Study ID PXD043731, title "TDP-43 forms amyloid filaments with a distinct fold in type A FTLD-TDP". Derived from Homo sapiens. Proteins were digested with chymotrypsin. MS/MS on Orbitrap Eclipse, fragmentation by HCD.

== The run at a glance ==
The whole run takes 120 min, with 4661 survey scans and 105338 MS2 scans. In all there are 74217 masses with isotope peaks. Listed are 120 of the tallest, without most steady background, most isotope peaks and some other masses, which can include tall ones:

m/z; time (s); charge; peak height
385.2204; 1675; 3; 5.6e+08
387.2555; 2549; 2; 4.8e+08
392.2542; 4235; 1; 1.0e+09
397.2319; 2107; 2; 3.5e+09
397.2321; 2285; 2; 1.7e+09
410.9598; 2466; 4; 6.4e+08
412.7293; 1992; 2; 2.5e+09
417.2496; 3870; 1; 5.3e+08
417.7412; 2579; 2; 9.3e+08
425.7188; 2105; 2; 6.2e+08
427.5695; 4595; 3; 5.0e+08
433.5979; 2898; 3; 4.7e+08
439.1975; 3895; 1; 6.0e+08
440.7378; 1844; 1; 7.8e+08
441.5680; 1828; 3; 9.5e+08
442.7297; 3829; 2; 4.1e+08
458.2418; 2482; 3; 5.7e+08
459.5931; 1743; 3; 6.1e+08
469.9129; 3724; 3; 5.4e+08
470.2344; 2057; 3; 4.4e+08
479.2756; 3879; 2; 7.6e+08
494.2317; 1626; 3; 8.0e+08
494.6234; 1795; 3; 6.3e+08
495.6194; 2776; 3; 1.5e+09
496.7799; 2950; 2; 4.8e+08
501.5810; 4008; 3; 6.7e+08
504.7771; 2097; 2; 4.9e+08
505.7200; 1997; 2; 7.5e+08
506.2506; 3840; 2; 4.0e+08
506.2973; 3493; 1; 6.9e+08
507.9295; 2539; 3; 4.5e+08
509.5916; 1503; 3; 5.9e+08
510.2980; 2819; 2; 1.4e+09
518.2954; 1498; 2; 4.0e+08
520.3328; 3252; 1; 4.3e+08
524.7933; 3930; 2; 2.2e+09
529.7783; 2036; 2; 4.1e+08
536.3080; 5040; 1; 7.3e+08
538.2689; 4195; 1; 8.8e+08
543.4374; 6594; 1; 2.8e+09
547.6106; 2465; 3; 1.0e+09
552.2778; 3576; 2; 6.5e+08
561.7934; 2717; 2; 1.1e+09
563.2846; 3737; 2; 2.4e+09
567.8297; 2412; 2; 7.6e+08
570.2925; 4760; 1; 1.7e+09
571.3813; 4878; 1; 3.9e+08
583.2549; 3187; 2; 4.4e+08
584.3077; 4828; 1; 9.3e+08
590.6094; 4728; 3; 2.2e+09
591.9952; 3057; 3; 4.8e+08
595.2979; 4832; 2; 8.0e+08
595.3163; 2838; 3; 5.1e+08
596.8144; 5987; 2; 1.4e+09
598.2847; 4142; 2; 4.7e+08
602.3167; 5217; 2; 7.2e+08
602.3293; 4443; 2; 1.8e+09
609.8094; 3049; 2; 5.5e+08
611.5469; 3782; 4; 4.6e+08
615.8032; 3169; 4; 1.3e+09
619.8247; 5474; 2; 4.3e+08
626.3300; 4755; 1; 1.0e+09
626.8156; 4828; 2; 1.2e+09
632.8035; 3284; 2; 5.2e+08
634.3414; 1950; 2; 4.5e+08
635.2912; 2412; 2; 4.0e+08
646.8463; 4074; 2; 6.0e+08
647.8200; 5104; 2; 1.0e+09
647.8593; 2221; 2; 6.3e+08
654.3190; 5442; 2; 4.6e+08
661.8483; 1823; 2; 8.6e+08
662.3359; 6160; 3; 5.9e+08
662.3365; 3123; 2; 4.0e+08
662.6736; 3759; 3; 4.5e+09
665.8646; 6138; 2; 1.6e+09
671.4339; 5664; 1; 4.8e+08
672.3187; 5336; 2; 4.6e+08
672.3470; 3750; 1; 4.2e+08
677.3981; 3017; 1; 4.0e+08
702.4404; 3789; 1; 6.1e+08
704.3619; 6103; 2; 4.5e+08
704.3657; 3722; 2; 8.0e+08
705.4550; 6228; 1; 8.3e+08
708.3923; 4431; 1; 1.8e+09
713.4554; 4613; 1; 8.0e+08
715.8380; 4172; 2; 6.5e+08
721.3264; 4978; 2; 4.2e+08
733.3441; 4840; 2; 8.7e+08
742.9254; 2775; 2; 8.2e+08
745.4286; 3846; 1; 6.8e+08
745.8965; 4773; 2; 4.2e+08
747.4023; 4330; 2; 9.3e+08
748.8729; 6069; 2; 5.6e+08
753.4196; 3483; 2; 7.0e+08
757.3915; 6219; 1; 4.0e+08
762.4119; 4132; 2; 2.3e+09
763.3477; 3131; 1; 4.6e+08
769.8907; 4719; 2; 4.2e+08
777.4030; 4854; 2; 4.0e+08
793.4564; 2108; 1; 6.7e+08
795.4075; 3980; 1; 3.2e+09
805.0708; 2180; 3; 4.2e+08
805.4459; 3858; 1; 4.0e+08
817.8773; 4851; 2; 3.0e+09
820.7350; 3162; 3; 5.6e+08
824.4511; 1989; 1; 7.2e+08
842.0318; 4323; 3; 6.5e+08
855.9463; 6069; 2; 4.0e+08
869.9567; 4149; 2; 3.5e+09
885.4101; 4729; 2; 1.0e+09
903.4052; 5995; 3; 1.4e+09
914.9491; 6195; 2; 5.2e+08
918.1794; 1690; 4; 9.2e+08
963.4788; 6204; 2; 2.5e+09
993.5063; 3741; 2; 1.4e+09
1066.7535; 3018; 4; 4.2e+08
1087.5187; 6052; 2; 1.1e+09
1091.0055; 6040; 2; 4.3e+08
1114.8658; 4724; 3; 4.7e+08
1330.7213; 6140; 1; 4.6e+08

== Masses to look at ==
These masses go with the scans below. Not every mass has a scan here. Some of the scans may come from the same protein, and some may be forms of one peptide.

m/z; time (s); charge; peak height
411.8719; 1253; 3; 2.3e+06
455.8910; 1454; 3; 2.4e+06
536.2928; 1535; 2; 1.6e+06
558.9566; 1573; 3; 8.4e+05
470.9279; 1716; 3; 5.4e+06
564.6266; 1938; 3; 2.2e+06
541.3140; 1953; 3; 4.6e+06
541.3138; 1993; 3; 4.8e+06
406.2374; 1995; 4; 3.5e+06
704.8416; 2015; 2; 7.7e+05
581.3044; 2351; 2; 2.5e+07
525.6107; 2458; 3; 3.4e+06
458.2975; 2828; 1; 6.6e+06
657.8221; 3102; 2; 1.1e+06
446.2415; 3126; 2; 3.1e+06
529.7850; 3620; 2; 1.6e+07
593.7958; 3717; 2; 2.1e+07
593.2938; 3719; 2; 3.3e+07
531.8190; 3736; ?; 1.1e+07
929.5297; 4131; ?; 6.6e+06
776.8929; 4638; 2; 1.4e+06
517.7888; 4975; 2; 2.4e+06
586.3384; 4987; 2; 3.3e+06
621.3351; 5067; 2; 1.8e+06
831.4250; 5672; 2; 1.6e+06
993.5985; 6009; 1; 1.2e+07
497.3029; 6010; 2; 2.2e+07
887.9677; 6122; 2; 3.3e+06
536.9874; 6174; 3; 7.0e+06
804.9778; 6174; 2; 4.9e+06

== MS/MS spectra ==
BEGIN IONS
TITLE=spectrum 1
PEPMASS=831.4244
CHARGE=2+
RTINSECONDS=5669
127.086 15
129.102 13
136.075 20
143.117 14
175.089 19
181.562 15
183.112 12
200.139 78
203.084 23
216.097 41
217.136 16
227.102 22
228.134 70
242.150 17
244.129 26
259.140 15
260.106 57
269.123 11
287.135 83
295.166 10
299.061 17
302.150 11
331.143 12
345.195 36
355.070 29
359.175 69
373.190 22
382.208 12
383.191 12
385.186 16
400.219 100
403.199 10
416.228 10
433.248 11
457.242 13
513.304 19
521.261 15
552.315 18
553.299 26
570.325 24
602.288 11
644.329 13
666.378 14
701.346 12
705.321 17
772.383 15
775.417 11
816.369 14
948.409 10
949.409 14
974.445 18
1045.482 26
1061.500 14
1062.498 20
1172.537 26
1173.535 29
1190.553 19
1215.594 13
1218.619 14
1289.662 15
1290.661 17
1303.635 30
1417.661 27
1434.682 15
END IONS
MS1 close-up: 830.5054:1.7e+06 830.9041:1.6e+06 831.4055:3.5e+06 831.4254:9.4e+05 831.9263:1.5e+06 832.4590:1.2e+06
Suggested sequence: AMGIAGTDVAKEASDII, fairly high
Annotated peaks: 260.11: b3, 345.20: a4, 1417.66: b15, 203.08: b2, 373.19: b4, 175.09: a2, 1290.66: y13+i, 1289.66: y13, 1218.62: y12, 1215.59: b13, 775.42: y7

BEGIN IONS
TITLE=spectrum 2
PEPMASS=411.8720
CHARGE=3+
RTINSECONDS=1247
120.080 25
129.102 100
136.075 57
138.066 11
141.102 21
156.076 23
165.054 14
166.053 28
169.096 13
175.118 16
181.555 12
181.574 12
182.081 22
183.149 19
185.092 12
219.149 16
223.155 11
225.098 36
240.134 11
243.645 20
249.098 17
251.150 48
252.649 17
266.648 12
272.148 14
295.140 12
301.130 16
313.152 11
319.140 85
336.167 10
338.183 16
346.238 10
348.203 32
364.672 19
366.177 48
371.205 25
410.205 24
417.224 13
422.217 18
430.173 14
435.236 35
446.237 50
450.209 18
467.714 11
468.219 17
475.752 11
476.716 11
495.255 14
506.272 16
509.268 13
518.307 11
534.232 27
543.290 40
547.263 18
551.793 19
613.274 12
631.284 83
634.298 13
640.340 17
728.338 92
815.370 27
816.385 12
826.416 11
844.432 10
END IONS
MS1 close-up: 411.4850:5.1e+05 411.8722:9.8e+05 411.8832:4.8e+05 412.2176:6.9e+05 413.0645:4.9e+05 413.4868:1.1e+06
Suggested sequence: APLHSPPSQHY, high
Annotated peaks: 728.34: y6, 319.14: y2, 631.28: y5, 136.08: immonium Y, 435.24: int PLHS, 348.20: int PLH, 815.37: y7, 534.23: y4, 410.21: int PPSQ, 182.08: y1, 141.10: a2, 364.67: y6^2, 450.21: int PSQH, 547.26: int PPSQH, 506.27: b5, 301.13: y2-H2O, 338.18: int LHS, 430.17: y3-NH3, 169.10: b2, 613.27: y5-H2O, 295.14: int PSQ-H2O, 467.71: y8-H2O^2, 313.15: int PSQ, 476.72: y8^2

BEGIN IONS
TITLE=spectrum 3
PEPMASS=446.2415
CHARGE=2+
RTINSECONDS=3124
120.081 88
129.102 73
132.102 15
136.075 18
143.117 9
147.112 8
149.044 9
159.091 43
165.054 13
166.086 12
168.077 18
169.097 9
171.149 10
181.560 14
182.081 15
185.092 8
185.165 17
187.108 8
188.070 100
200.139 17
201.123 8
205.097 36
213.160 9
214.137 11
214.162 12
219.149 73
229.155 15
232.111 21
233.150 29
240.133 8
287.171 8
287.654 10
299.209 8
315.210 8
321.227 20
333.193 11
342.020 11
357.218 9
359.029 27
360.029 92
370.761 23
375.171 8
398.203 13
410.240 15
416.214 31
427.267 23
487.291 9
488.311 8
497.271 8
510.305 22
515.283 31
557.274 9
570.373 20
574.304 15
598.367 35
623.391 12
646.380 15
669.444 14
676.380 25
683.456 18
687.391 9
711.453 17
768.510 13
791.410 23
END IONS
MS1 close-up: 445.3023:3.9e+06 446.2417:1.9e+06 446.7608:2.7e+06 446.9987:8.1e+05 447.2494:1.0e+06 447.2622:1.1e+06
Suggested sequence: KAVQM(ox)LW, low; or KGLQM(ox)LW, very low
Annotated peaks (first sequence): 159.09: immonium W, 205.10: y1, 427.27: b4, 510.31: b5-CH4SO, 200.14: b2, 574.30: b5, 410.24: b4-NH3, 623.39: b6-CH4SO, 214.14: b4^2, 287.65: b5^2, 687.39: b6, 557.27: b5-NH3, 299.21: b3

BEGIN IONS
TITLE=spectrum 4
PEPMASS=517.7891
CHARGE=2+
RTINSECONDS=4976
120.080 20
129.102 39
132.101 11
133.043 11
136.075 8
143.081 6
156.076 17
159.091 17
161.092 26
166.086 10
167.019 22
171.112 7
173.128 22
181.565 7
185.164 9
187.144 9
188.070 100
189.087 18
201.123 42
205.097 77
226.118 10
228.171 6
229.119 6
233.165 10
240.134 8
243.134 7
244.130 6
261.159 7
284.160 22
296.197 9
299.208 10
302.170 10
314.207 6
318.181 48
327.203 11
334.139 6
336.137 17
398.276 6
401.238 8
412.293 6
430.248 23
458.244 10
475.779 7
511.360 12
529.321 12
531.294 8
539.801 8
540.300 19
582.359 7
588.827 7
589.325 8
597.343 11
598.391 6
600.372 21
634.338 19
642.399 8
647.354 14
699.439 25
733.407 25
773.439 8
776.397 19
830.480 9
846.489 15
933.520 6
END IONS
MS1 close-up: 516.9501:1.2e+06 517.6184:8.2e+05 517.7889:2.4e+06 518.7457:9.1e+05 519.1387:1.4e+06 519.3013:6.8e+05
Suggested sequence: TSIVKAVMW, high
Annotated peaks: 205.10: y1, 161.09: a2, 699.44: b7, 733.41: y6, 430.25: int KAVM, 284.16: b3-H2O, 600.37: b6, 634.34: y5, 189.09: b2, 159.09: immonium W, 336.14: y2, 846.49: y7, 299.21: int VKA, 302.17: b3, 830.48: b8, 401.24: b4, 582.36: b6-H2O, 398.28: int VKAV, 933.52: y8, 412.29: int IVKA

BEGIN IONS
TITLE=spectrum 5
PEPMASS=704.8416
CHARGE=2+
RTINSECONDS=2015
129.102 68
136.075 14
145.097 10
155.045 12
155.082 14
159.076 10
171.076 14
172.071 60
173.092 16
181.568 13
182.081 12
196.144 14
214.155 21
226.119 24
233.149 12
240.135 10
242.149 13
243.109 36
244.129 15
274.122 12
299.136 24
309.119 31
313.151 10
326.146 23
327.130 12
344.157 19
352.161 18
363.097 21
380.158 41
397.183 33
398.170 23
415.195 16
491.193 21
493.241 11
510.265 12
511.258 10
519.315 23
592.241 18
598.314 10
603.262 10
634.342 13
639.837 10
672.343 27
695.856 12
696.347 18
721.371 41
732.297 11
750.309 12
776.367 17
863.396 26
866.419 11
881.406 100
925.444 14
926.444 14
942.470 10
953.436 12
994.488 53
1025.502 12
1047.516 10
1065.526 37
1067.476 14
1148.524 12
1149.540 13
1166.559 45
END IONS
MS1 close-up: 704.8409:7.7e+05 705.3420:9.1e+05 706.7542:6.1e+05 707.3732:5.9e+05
Suggested sequence: GNATAIC(cam)SDKTGTL, high
Annotated peaks: 881.41: y8, 172.07: b2, 994.49: y9, 721.37: y7, 1065.53: y10, 243.11: b3, 397.18: b5-H2O, 863.40: y8-H2O, 519.32: y5, 398.17: b5-NH3, 326.15: b4-H2O, 491.19: int C(cam)SDK, 363.10: int C(cam)SD, 344.16: b4, 415.20: b5, 173.09: int AT, 244.13: int DK, 155.08: int AT-H2O, 1149.54: y11-NH3, 634.34: y6, 510.27: b6-H2O, 274.12: int IC(cam), 233.15: y2, 155.05: b2-NH3, 327.13: b4-NH3, 1047.52: y10-H2O, 159.08: int TG, 145.10: int AT-CO

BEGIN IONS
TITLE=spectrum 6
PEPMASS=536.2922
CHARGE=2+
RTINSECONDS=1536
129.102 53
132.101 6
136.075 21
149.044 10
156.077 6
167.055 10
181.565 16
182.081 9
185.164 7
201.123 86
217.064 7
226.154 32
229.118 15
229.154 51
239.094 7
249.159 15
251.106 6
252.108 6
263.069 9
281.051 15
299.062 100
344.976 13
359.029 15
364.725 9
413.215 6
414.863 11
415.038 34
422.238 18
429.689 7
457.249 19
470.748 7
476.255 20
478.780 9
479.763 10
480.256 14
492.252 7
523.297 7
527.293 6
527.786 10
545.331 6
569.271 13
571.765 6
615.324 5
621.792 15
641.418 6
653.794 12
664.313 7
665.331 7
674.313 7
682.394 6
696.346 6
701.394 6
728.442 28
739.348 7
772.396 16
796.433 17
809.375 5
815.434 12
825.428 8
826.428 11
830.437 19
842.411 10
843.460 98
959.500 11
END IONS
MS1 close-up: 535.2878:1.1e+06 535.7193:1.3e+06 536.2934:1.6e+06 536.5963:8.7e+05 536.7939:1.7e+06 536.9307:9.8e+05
Suggested sequence: DIDSGRKAPL, high
Annotated peaks: 843.46: y8, 201.12: a2, 229.15: y2, 728.44: y7, 422.24: y8^2, 772.40: b7, 229.12: b2, 527.79: p-NH3^2, 478.78: y9^2, 364.73: y7^2, 825.43: b8-H2O, 470.75: b9^2, 413.22: b8-H2O^2, 641.42: y6, 132.10: y1, 527.29: p-H2O^2

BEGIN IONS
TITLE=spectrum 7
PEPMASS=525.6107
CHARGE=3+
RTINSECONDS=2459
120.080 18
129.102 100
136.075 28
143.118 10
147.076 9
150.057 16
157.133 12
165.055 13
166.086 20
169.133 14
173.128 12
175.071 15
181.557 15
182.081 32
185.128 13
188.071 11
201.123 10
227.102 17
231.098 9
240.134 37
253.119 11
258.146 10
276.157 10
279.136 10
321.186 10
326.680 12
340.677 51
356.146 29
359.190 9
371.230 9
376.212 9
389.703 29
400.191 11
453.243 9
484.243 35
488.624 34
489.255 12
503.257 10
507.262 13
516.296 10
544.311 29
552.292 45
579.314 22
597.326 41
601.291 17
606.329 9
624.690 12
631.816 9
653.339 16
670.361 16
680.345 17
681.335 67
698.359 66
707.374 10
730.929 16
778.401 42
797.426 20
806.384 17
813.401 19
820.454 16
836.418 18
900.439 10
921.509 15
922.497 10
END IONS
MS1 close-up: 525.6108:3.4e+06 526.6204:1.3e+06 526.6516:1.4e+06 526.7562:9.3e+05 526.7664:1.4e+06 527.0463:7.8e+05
Suggested sequence: QAVRNEVPEEKLY, fairly high
Annotated peaks: 681.34: y5, 698.36: b6, 340.68: b6-H2O^2, 778.40: y6, 597.33: int PEEKL, 484.24: int PEEK, 182.08: y1, 389.70: y6^2, 356.15: int PEE, 136.08: immonium Y, 797.43: b7, 680.35: b6-H2O, 670.36: a6, 400.19: int RNE, 503.26: b9-H2O^2, 276.16: b5-H2O^2, 371.23: int EKL

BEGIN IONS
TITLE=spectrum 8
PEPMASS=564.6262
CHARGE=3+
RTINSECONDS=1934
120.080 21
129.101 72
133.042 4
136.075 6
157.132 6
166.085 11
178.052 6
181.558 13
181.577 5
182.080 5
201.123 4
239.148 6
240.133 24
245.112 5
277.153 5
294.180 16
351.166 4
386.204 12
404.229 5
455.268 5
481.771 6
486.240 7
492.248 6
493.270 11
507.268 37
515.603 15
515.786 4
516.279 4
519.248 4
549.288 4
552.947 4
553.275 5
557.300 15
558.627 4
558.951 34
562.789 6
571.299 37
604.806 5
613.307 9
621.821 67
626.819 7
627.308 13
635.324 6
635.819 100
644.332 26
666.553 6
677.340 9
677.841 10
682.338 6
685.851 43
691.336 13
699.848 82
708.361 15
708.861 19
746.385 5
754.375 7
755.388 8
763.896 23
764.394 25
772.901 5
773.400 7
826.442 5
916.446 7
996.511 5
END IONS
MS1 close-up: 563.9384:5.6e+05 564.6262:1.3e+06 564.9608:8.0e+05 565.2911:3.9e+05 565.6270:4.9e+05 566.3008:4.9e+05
Suggested sequence: RGLQC(cam)RIEQEQKF, high
Annotated peaks: 635.82: b10^2, 699.85: b11^2, 507.27: b8^2, 571.30: b9^2, 558.95: p-NH3^3, 764.39: b12^2+i, 763.90: b12^2, 120.08: immonium F, 294.18: y2, 691.34: b11-NH3^2, 627.31: b10-NH3^2, 386.20: b6^2, 166.09: y1, 755.39: b12-NH3^2, 626.82: b10-H2O^2, 754.38: b6-NH3, 562.79: b9-NH3^2, 455.27: b4, 996.51: b8-NH3, 404.23: y3-H2O, 277.15: y2-NH3, 558.63: p-H2O^3, 133.04: immonium C(cam)

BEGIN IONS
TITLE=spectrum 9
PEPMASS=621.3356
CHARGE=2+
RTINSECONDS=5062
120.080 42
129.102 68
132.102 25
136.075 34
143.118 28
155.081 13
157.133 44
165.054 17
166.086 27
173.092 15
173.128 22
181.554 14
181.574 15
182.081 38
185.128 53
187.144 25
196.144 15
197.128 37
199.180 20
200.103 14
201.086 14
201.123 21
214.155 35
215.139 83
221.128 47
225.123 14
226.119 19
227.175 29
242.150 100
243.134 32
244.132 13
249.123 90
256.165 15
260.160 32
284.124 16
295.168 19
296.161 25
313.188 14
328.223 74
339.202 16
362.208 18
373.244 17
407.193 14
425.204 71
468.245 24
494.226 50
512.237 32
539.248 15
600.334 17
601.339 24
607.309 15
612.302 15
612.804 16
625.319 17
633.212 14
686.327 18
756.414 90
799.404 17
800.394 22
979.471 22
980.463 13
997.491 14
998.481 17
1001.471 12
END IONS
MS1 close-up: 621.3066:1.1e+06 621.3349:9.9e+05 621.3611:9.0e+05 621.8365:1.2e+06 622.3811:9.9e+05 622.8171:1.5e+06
Suggested sequence: ALATEPPTESLL, fairly high
Annotated peaks: 756.41: y7, 185.13: b2, 157.13: a2, 227.18: y2-H2O, 132.10: y1, 468.25: b5-H2O, 979.47: b10-H2O, 339.20: b4-H2O, 256.17: b3, 997.49: b10

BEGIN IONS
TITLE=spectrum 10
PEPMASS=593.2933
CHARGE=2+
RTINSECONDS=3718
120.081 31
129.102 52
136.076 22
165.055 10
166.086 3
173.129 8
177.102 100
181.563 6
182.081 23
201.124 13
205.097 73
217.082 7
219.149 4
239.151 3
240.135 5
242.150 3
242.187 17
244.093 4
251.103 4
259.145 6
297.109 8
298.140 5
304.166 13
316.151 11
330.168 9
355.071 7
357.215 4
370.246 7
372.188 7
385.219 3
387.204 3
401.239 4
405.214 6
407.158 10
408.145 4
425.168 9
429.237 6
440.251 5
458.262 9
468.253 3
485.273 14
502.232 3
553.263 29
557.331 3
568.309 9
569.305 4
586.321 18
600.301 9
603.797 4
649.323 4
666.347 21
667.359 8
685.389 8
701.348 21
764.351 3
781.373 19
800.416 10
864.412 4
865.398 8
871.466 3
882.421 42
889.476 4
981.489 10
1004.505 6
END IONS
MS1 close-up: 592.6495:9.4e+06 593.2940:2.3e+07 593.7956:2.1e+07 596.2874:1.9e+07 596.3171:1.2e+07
Suggested sequence: GFVTDLKQDY, high
Annotated peaks: 177.10: a2, 205.10: b2, 882.42: y7, 120.08: immonium F, 553.26: y4, 182.08: y1, 136.08: immonium Y, 666.35: y5, 781.37: y6, 242.19: int LK, 485.27: int DLKQ, 201.12: int VT, 304.17: b3, 316.15: int VTD, 981.49: y8, 407.16: y3-H2O, 425.17: y3, 330.17: int TDL, 458.26: int TDLK, 297.11: y2, 173.13: int VT-CO, 865.40: y7-NH3, 217.08: int TD, 370.25: int LKQ, 372.19: int KQD, 405.21: b4, 1004.51: b9, 429.24: int VTDL, 298.14: int VTD-H2O, 864.41: y7-H2O, 649.32: y5-NH3, 889.48: b8, 357.22: int DLK, 244.09: int QD, 408.15: y3-NH3, 502.23: b5-H2O, 764.35: y6-NH3, 387.20: b4-H2O, 871.47: b8-H2O

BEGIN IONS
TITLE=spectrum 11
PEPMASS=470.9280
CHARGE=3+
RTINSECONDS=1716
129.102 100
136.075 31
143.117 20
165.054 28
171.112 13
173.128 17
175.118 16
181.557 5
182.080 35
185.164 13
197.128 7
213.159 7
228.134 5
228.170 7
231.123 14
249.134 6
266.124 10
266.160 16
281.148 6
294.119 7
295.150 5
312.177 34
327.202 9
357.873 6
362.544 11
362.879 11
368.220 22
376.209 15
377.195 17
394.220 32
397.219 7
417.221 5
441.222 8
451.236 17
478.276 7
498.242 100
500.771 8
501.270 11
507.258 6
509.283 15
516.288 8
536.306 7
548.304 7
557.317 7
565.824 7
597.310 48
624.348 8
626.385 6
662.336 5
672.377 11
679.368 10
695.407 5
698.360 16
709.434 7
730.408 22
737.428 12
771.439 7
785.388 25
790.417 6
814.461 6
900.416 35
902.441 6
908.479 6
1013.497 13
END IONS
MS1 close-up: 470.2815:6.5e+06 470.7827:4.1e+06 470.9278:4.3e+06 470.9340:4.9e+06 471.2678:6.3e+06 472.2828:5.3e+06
Suggested sequence: VKGIIDSTVGEHR, high
Annotated peaks: 498.24: y4, 597.31: y5, 900.42: y8, 312.18: y2, 785.39: y7, 175.12: y1, 698.36: y6, 1013.50: y9, 441.22: y3, 228.17: b2, 626.39: b6, 814.46: b8, 507.26: y9^2, 295.15: y2-NH3, 695.41: b7-H2O

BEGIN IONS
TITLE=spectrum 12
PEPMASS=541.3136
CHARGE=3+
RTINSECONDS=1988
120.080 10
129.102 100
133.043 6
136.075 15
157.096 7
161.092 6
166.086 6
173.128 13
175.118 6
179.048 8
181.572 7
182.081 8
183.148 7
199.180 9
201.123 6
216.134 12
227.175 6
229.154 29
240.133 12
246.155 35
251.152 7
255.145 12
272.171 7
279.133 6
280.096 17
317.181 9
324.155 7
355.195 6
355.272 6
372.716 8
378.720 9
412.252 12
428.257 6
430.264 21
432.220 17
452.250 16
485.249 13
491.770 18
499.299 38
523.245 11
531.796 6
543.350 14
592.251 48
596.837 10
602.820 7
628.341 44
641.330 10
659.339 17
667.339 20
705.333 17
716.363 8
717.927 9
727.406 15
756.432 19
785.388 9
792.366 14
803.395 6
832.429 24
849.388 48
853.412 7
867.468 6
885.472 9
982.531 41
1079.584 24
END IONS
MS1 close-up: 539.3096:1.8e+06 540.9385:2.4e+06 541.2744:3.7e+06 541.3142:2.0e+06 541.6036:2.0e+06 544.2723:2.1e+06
Suggested sequence: TSKILPPEKEGGLPR, high
Annotated peaks: 628.34: y6, 982.53: y9, 499.30: y5, 1079.58: y10, 430.26: b4, 756.43: y7, 491.77: y9^2, 452.25: int PPEK, 543.35: b5, 255.15: y2-NH3, 412.25: b4-H2O, 596.84: y11^2, 885.47: y8, 378.72: y7^2, 317.18: b3, 272.17: y2, 324.16: int PPE, 867.47: y8-H2O, 175.12: y1, 355.20: int PEK, 161.09: a2, 355.27: int KIL

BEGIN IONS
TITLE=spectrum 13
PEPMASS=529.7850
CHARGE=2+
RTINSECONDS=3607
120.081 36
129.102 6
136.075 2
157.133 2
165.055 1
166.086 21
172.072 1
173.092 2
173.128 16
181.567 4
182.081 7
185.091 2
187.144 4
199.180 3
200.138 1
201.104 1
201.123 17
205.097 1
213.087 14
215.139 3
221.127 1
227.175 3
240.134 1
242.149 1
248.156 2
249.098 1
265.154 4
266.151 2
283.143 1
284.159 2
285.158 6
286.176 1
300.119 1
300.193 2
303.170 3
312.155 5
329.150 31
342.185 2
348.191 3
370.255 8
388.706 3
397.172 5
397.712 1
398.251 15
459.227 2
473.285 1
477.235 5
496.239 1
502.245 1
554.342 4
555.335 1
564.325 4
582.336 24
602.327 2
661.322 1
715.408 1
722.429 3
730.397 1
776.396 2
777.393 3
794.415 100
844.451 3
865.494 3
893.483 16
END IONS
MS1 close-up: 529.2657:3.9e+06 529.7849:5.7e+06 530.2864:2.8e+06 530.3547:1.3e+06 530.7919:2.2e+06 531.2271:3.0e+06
Suggested sequence: RQIPSPDVF, fairly high
Annotated peaks: 794.42: b7, 120.08: immonium F, 582.34: b5, 166.09: y1, 893.48: b8, 398.25: b3, 213.09: int PD, 370.26: a3, 397.17: int PSPD, 312.16: int PDV, 477.24: y4, 554.34: a5, 265.15: y2, 564.33: b5-H2O, 777.39: b7-NH3, 865.49: a8, 388.71: b7-H2O^2, 459.23: y4-H2O, 185.09: int PS, 248.16: b4^2, 300.12: int SPD, 661.32: y6, 397.71: b7^2, 242.15: int QI, 496.24: int PSPDV

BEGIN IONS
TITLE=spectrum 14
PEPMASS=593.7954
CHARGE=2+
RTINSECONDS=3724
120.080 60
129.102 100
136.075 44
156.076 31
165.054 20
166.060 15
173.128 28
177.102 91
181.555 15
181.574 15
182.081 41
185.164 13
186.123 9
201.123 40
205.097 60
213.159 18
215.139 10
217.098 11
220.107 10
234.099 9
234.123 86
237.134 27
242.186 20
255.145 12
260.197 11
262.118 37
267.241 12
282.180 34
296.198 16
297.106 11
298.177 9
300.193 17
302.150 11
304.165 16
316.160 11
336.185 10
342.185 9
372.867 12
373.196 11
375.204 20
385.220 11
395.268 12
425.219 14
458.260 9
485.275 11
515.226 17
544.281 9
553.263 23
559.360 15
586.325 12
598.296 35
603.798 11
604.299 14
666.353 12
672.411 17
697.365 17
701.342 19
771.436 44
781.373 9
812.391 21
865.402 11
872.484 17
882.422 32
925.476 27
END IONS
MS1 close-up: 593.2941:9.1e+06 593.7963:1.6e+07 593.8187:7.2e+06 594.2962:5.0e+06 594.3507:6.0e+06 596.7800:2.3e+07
Suggested sequence: GFVTDLKQDY via the M+1 peak, high
Annotated peaks: 177.10: a2, 205.10: b2, 120.08: immonium F, 136.08: immonium Y, 182.08: y1, 882.42: y7, 553.26: y4, 304.17: b3, 666.35: y5, 485.28: int DLKQ, 865.40: y7-NH3, 297.11: y2, 781.37: y6, 458.26: int TDLK

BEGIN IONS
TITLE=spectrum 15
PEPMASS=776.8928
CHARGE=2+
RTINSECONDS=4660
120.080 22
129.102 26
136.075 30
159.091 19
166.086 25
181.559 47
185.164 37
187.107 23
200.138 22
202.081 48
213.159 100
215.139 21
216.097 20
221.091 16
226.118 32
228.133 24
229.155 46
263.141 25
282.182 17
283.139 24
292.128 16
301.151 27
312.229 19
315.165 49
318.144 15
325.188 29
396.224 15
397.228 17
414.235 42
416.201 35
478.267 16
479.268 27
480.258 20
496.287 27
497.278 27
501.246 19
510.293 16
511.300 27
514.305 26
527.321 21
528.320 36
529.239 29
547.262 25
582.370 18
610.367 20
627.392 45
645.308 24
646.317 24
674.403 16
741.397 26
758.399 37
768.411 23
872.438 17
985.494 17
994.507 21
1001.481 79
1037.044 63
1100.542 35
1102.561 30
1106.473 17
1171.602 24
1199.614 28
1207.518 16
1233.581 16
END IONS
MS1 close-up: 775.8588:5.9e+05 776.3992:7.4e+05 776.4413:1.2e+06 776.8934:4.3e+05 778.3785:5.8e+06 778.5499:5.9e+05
Suggested sequence: NRIQTQMEVVSTF, fairly high
Annotated peaks: 1001.48: b8, 1100.54: b9, 1199.61: b10, 741.40: b6, 166.09: y1, 120.08: immonium F, 501.25: b8^2, 872.44: b7

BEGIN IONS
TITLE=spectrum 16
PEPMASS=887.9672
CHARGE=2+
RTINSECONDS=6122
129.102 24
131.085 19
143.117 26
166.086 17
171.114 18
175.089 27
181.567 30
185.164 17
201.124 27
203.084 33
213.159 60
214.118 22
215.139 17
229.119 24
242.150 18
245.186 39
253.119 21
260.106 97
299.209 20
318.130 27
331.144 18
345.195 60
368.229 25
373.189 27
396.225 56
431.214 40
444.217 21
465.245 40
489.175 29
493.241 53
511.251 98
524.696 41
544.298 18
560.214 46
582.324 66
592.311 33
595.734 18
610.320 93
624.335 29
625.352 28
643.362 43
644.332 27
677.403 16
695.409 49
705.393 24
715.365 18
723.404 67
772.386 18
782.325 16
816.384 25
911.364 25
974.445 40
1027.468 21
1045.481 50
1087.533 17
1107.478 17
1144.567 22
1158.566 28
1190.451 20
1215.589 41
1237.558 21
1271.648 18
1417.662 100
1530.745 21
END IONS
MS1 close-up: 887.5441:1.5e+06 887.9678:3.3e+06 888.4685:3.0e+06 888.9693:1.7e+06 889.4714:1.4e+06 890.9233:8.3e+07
Relative to scan 1, this peptide measures about 113.09 Da heavier. Shared peaks include scan 1's b2, b3, b4, b13 and b15.
Suggested sequence: AMGIAGTDVAKEASDIIL, fairly high
Annotated peaks: 1417.66: b15, 260.11: b3, 345.20: a4, 1215.59: b13, 245.19: y2, 203.08: b2, 175.09: a2, 373.19: b4, 816.38: b9, 1144.57: b12, 1530.75: b16

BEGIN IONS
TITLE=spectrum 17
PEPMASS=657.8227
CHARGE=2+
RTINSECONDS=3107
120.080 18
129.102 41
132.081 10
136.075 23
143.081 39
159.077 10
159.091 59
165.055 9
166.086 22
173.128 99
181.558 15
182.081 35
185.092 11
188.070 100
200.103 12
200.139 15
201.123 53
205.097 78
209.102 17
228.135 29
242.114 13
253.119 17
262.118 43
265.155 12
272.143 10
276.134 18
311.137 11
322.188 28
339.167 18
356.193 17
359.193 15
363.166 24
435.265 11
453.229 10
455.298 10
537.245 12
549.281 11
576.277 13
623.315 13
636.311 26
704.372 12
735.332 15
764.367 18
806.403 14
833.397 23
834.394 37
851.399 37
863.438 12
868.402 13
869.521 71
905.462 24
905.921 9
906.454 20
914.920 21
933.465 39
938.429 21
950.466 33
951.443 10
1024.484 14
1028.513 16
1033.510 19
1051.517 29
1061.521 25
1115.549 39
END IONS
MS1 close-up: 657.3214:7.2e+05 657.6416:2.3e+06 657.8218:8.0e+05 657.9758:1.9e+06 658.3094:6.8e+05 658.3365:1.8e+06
Suggested sequence: TMNRMTVVQAY via the M+1 peak, high
Annotated peaks: 205.10: a2, 933.47: b8, 834.39: b7, 182.08: y1, 950.47: y8-NH3, 1061.52: b9, 363.17: y3-H2O, 136.08: immonium Y, 253.12: y2, 735.33: b6, 806.40: a7

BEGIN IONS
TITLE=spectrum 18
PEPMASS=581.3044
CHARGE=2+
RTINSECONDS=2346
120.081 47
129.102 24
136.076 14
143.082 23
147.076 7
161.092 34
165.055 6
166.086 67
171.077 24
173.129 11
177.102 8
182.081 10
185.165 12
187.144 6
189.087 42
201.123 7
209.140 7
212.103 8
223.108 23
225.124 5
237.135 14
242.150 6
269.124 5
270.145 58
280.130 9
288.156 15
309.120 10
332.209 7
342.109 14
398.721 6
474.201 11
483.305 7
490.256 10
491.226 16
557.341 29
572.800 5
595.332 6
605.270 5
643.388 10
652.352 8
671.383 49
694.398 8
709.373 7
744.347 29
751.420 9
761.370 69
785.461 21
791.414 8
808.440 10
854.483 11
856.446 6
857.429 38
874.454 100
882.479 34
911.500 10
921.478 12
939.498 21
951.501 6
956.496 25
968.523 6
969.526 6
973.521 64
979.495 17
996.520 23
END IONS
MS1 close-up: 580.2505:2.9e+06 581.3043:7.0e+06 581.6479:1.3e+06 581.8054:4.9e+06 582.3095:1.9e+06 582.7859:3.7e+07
Suggested sequence: STVIRNPNGGF, high
Annotated peaks: 874.45: y8, 761.37: y7, 166.09: y1, 973.52: y9, 270.15: b3-H2O, 671.38: b6, 120.08: immonium F, 189.09: b2, 857.43: y8-NH3, 161.09: a2, 882.48: b8, 744.35: y7-NH3, 557.34: b5, 956.50: y9-NH3, 171.08: b2-H2O, 223.11: y2, 996.52: b10, 939.50: b9, 979.50: b10-NH3, 491.23: y5, 288.16: b3, 173.13: int TV-CO, 854.48: a8, 474.20: y5-NH3, 490.26: b10-NH3^2, 643.39: a6, 911.50: a9, 280.13: y3, 212.10: int NP, 201.12: int TV, 483.31: int VIRN, 969.53: a10+i, 968.52: a10, 605.27: y6, 269.12: int PNG

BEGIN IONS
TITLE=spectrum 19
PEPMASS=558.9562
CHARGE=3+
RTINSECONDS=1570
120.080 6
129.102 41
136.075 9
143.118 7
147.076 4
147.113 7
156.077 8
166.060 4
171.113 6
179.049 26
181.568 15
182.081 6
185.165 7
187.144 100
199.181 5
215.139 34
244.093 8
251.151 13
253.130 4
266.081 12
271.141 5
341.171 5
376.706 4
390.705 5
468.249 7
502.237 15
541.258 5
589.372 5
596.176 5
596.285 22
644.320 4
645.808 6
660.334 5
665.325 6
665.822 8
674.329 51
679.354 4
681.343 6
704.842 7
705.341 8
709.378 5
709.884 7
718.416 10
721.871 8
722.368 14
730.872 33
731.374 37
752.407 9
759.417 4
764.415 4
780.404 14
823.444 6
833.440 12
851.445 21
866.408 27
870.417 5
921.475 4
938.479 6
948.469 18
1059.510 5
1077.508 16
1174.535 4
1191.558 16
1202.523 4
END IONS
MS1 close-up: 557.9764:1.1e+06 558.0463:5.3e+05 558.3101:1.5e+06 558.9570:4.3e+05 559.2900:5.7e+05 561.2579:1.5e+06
Suggested sequence: TLLGVNEDDEGEKKK, high
Annotated peaks: 187.14: a2, 674.33: y12^2, 129.10: y1-H2O, 731.37: y13^2+i, 215.14: b2, 730.87: y13^2, 596.29: y10^2, 948.47: y8, 1077.51: y9, 1191.56: y10, 722.37: y13-NH3^2, 833.44: y7, 718.42: y6, 721.87: y13-H2O^2, 665.82: y12-NH3^2, 244.09: int NE, 143.12: int LG-CO, 147.11: y1, 645.81: y11^2, 665.33: y12-H2O^2, 171.11: int LG, 1059.51: y9-H2O, 589.37: y5, 271.14: int GVN, 1174.54: y10-NH3

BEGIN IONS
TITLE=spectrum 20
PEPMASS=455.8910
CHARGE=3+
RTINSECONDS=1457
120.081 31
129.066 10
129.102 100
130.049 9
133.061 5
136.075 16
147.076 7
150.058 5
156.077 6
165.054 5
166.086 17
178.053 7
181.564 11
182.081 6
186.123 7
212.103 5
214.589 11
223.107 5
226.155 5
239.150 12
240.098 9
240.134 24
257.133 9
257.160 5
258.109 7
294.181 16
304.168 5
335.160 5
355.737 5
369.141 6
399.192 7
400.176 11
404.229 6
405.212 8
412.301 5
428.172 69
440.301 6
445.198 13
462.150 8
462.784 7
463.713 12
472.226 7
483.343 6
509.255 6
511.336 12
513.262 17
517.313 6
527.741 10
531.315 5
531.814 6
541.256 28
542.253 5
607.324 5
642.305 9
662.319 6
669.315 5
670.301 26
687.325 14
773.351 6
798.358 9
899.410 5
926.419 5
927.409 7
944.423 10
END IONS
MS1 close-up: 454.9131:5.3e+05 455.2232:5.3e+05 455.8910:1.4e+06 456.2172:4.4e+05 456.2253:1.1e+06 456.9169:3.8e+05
Suggested sequence: QC(cam)RIEQEQKF, high
Annotated peaks: 428.17: b3-NH3, 120.08: immonium F, 541.26: b4-NH3, 670.30: b5-NH3, 166.09: y1, 294.18: y2, 687.33: b5, 445.20: b3, 463.71: b7-H2O^2, 214.59: b3-NH3^2, 944.42: b7, 527.74: b8-H2O^2, 240.10: int EQ-H2O, 798.36: b6-NH3, 405.21: y3-NH3, 399.19: b6-H2O^2, 258.11: int EQ, 662.32: y5-NH3, 404.23: y3-H2O, 669.32: b5-H2O, 257.16: int QK, 335.16: b5-H2O^2, 926.42: b7-H2O

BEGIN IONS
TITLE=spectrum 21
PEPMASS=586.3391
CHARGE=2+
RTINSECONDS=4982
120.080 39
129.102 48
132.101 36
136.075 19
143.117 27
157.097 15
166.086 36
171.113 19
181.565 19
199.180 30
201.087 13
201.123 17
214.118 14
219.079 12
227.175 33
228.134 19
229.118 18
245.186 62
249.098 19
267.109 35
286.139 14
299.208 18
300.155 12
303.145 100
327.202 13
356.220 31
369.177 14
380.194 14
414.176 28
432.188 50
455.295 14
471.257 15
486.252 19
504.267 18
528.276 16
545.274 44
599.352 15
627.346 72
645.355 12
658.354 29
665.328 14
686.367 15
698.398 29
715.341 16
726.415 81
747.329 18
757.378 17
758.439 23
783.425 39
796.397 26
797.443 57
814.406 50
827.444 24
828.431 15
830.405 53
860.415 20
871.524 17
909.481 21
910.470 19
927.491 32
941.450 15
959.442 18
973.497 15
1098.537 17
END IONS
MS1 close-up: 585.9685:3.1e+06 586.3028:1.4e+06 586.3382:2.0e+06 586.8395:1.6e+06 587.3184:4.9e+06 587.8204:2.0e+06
Suggested sequence: AVGVNSQTGIIL, high
Annotated peaks: 245.19: y2, 814.41: b9, 132.10: y1, 227.18: y2-H2O, 927.49: b10, 143.12: a2, 796.40: b9-H2O, 909.48: b10-H2O, 228.13: b3, 171.11: b2, 299.21: a4, 757.38: b8, 528.28: b6, 327.20: b4

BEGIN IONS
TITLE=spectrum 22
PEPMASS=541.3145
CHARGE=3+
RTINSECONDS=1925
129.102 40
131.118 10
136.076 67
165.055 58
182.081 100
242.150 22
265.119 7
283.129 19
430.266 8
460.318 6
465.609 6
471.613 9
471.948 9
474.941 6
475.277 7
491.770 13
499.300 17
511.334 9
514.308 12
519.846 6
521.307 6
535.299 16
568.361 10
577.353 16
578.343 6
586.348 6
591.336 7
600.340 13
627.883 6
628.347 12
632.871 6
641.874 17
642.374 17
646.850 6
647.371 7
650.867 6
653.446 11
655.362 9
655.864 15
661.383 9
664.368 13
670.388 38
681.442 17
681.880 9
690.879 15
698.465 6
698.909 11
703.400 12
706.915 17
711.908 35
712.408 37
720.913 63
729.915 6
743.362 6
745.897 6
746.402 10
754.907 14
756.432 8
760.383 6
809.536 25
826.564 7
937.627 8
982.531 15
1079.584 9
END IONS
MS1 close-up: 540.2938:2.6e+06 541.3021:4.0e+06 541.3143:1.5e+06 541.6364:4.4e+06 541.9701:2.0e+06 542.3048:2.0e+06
The same precursor as scan 12. Recurring here: that scan's b4, y5, y6, y7, y9, y9^2 and y10.
Suggested sequence: TSKILPPEKEGGLPR, fairly high
Annotated peaks: 499.30: y5, 982.53: y9, 491.77: y9^2, 628.35: y6, 1079.58: y10, 756.43: y7, 430.27: b4

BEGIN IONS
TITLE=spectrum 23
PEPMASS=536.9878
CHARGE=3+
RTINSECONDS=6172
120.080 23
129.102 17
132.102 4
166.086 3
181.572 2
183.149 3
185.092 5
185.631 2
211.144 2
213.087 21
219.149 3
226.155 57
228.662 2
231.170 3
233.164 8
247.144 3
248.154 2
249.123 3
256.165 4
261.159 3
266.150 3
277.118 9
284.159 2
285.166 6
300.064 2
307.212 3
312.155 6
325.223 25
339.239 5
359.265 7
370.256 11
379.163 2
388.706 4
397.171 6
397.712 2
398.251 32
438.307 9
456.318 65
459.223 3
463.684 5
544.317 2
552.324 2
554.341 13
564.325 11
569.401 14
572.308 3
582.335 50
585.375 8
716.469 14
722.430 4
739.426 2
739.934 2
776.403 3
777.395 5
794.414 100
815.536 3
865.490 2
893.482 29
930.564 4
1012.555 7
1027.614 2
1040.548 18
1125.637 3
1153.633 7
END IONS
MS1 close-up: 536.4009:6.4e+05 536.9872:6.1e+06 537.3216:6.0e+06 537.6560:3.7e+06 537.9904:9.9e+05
Against scan 13, this peptide measures about 550.39 Da heavier. The peaks in common include that scan's b3, b4^2, b5, b7, b7^2 and b8. Moved by the same mass: scan 13's y1 to 716.47 (y6 here), y2 to 815.54 (y7 here), y4 to 1027.61 (y9 here).
Suggested sequence: RQIPSPDVFLPKVL, high
Annotated peaks: 794.41: b7, 456.32: y4, 226.16: int PK, 582.34: b5, 398.25: b3, 893.48: b8, 325.22: int PKV, 120.08: immonium F, 213.09: int PD, 1040.55: b9, 716.47: y6, 569.40: y5, 554.34: a5, 564.33: b5-H2O, 370.26: a3, 438.31: y4-H2O, 233.16: int FL-CO, 359.27: y3, 1153.63: b10, 1012.56: a9, 397.17: int PSPD, 312.16: int PDV, 285.17: b2, 339.24: int LPK, 185.09: int PS, 930.56: y8, 132.10: y1, 388.71: b7-H2O^2, 261.16: int FL, 231.17: y2, 815.54: y7, 459.22: int PDVF, 1125.64: a10, 776.40: b7-H2O, 183.15: int IP-CO, 219.15: int VF-CO, 247.14: int VF, 572.31: int PDVFL, 397.71: b7^2, 1027.61: y9, 211.14: int IP, 739.93: b13^2+i, 248.15: b4^2, 865.49: a8, 739.43: b13^2, 228.66: y4^2

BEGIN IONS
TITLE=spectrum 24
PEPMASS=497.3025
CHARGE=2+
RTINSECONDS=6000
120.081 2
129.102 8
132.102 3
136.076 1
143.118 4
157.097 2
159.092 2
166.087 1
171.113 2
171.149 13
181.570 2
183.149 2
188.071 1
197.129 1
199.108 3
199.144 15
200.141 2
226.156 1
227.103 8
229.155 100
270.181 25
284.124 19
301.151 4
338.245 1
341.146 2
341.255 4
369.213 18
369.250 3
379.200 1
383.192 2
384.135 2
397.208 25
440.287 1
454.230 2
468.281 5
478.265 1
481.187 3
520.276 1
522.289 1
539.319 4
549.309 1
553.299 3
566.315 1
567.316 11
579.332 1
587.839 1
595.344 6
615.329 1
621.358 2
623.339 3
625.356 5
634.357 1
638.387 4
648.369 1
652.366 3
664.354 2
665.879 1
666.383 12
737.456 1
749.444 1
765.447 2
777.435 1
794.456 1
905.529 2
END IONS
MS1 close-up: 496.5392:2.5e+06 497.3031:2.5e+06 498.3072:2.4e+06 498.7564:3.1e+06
Suggested sequence: VVAVPEGLPL, high
Annotated peaks: 229.16: y2, 270.18: b3, 397.21: int AVPE, 284.12: int PEG, 199.14: b2, 171.15: a2, 227.10: int PE, 595.34: b6, 625.36: y6, 341.26: a4, 143.12: int VA-CO, 652.37: b7, 132.10: y1, 369.25: b4, 199.11: int PE-CO, 171.11: int VA, 765.45: b8, 383.19: int VPEG, 737.46: a8, 197.13: int VP, 634.36: b7-H2O

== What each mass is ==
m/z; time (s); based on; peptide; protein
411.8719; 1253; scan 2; APLHSPPSQHY; ATP2B4
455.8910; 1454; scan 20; QC(cam)RIEQEQKF; ATP2B4
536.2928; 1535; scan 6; DIDSGRKAPL; ATP2B4
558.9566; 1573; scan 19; TLLGVNEDDEGEKKK; ATP2B4
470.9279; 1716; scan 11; VKGIIDSTVGEHR; ATP2B4
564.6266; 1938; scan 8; RGLQC(cam)RIEQEQKF; ATP2B4
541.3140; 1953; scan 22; TSKILPPEKEGGLPR; ATP2B4 (or a close relative)
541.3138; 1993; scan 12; TSKILPPEKEGGLPR; ATP2B4 (or a close relative)
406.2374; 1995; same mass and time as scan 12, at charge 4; TSKILPPEKEGGLPR; ATP2B4 (or a close relative)
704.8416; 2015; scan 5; GNATAIC(cam)SDKTGTL; ATP2B4 (or a close relative)
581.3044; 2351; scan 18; STVIRNPNGGF; ATP2B4
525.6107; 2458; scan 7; QAVRNEVPEEKLY; ATP2B4
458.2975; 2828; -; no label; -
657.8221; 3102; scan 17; TMNRMTVVQAY via the M+1 peak; ATP2B4 (or a close relative)
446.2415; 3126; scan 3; KAVQM(ox)LW (uncertain); ATP2B4 (or a close relative), if the peptide is right
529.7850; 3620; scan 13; RQIPSPDVF; ATP2B4
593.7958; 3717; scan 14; GFVTDLKQDY via the M+1 peak; ATP2B4
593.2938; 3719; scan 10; GFVTDLKQDY; ATP2B4
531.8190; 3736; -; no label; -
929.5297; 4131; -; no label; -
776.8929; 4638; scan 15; NRIQTQMEVVSTF; a variant or close relative of ATP2B4
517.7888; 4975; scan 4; TSIVKAVMW; ATP2B4 (or a close relative)
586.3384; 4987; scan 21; AVGVNSQTGIIL; ATP2B4
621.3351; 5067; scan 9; ALATEPPTESLL; ATP2B4 (or a close relative)
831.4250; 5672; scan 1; AMGIAGTDVAKEASDII; ATP2B4 (or a close relative)
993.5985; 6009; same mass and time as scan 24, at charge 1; VVAVPEGLPL; ATP2B4 (or a close relative)
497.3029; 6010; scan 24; VVAVPEGLPL; ATP2B4 (or a close relative)
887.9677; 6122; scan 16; AMGIAGTDVAKEASDIIL; ATP2B4 (or a close relative)
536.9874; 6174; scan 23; RQIPSPDVFLPKVL; ATP2B4
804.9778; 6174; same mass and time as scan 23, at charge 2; RQIPSPDVFLPKVL; ATP2B4

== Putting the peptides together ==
- Scans 1, 2, 4, 5, 6, 7, 8, 9, 10, 11, 12, 13, 14, 15, 16, 17, 18, 19, 20, 21, 22, 23 and 24: 21 peptides of Plasma membrane calcium-transporting ATPase 4 (ATP2B4, P23634) or of its close relatives. Scan 3 may belong here too.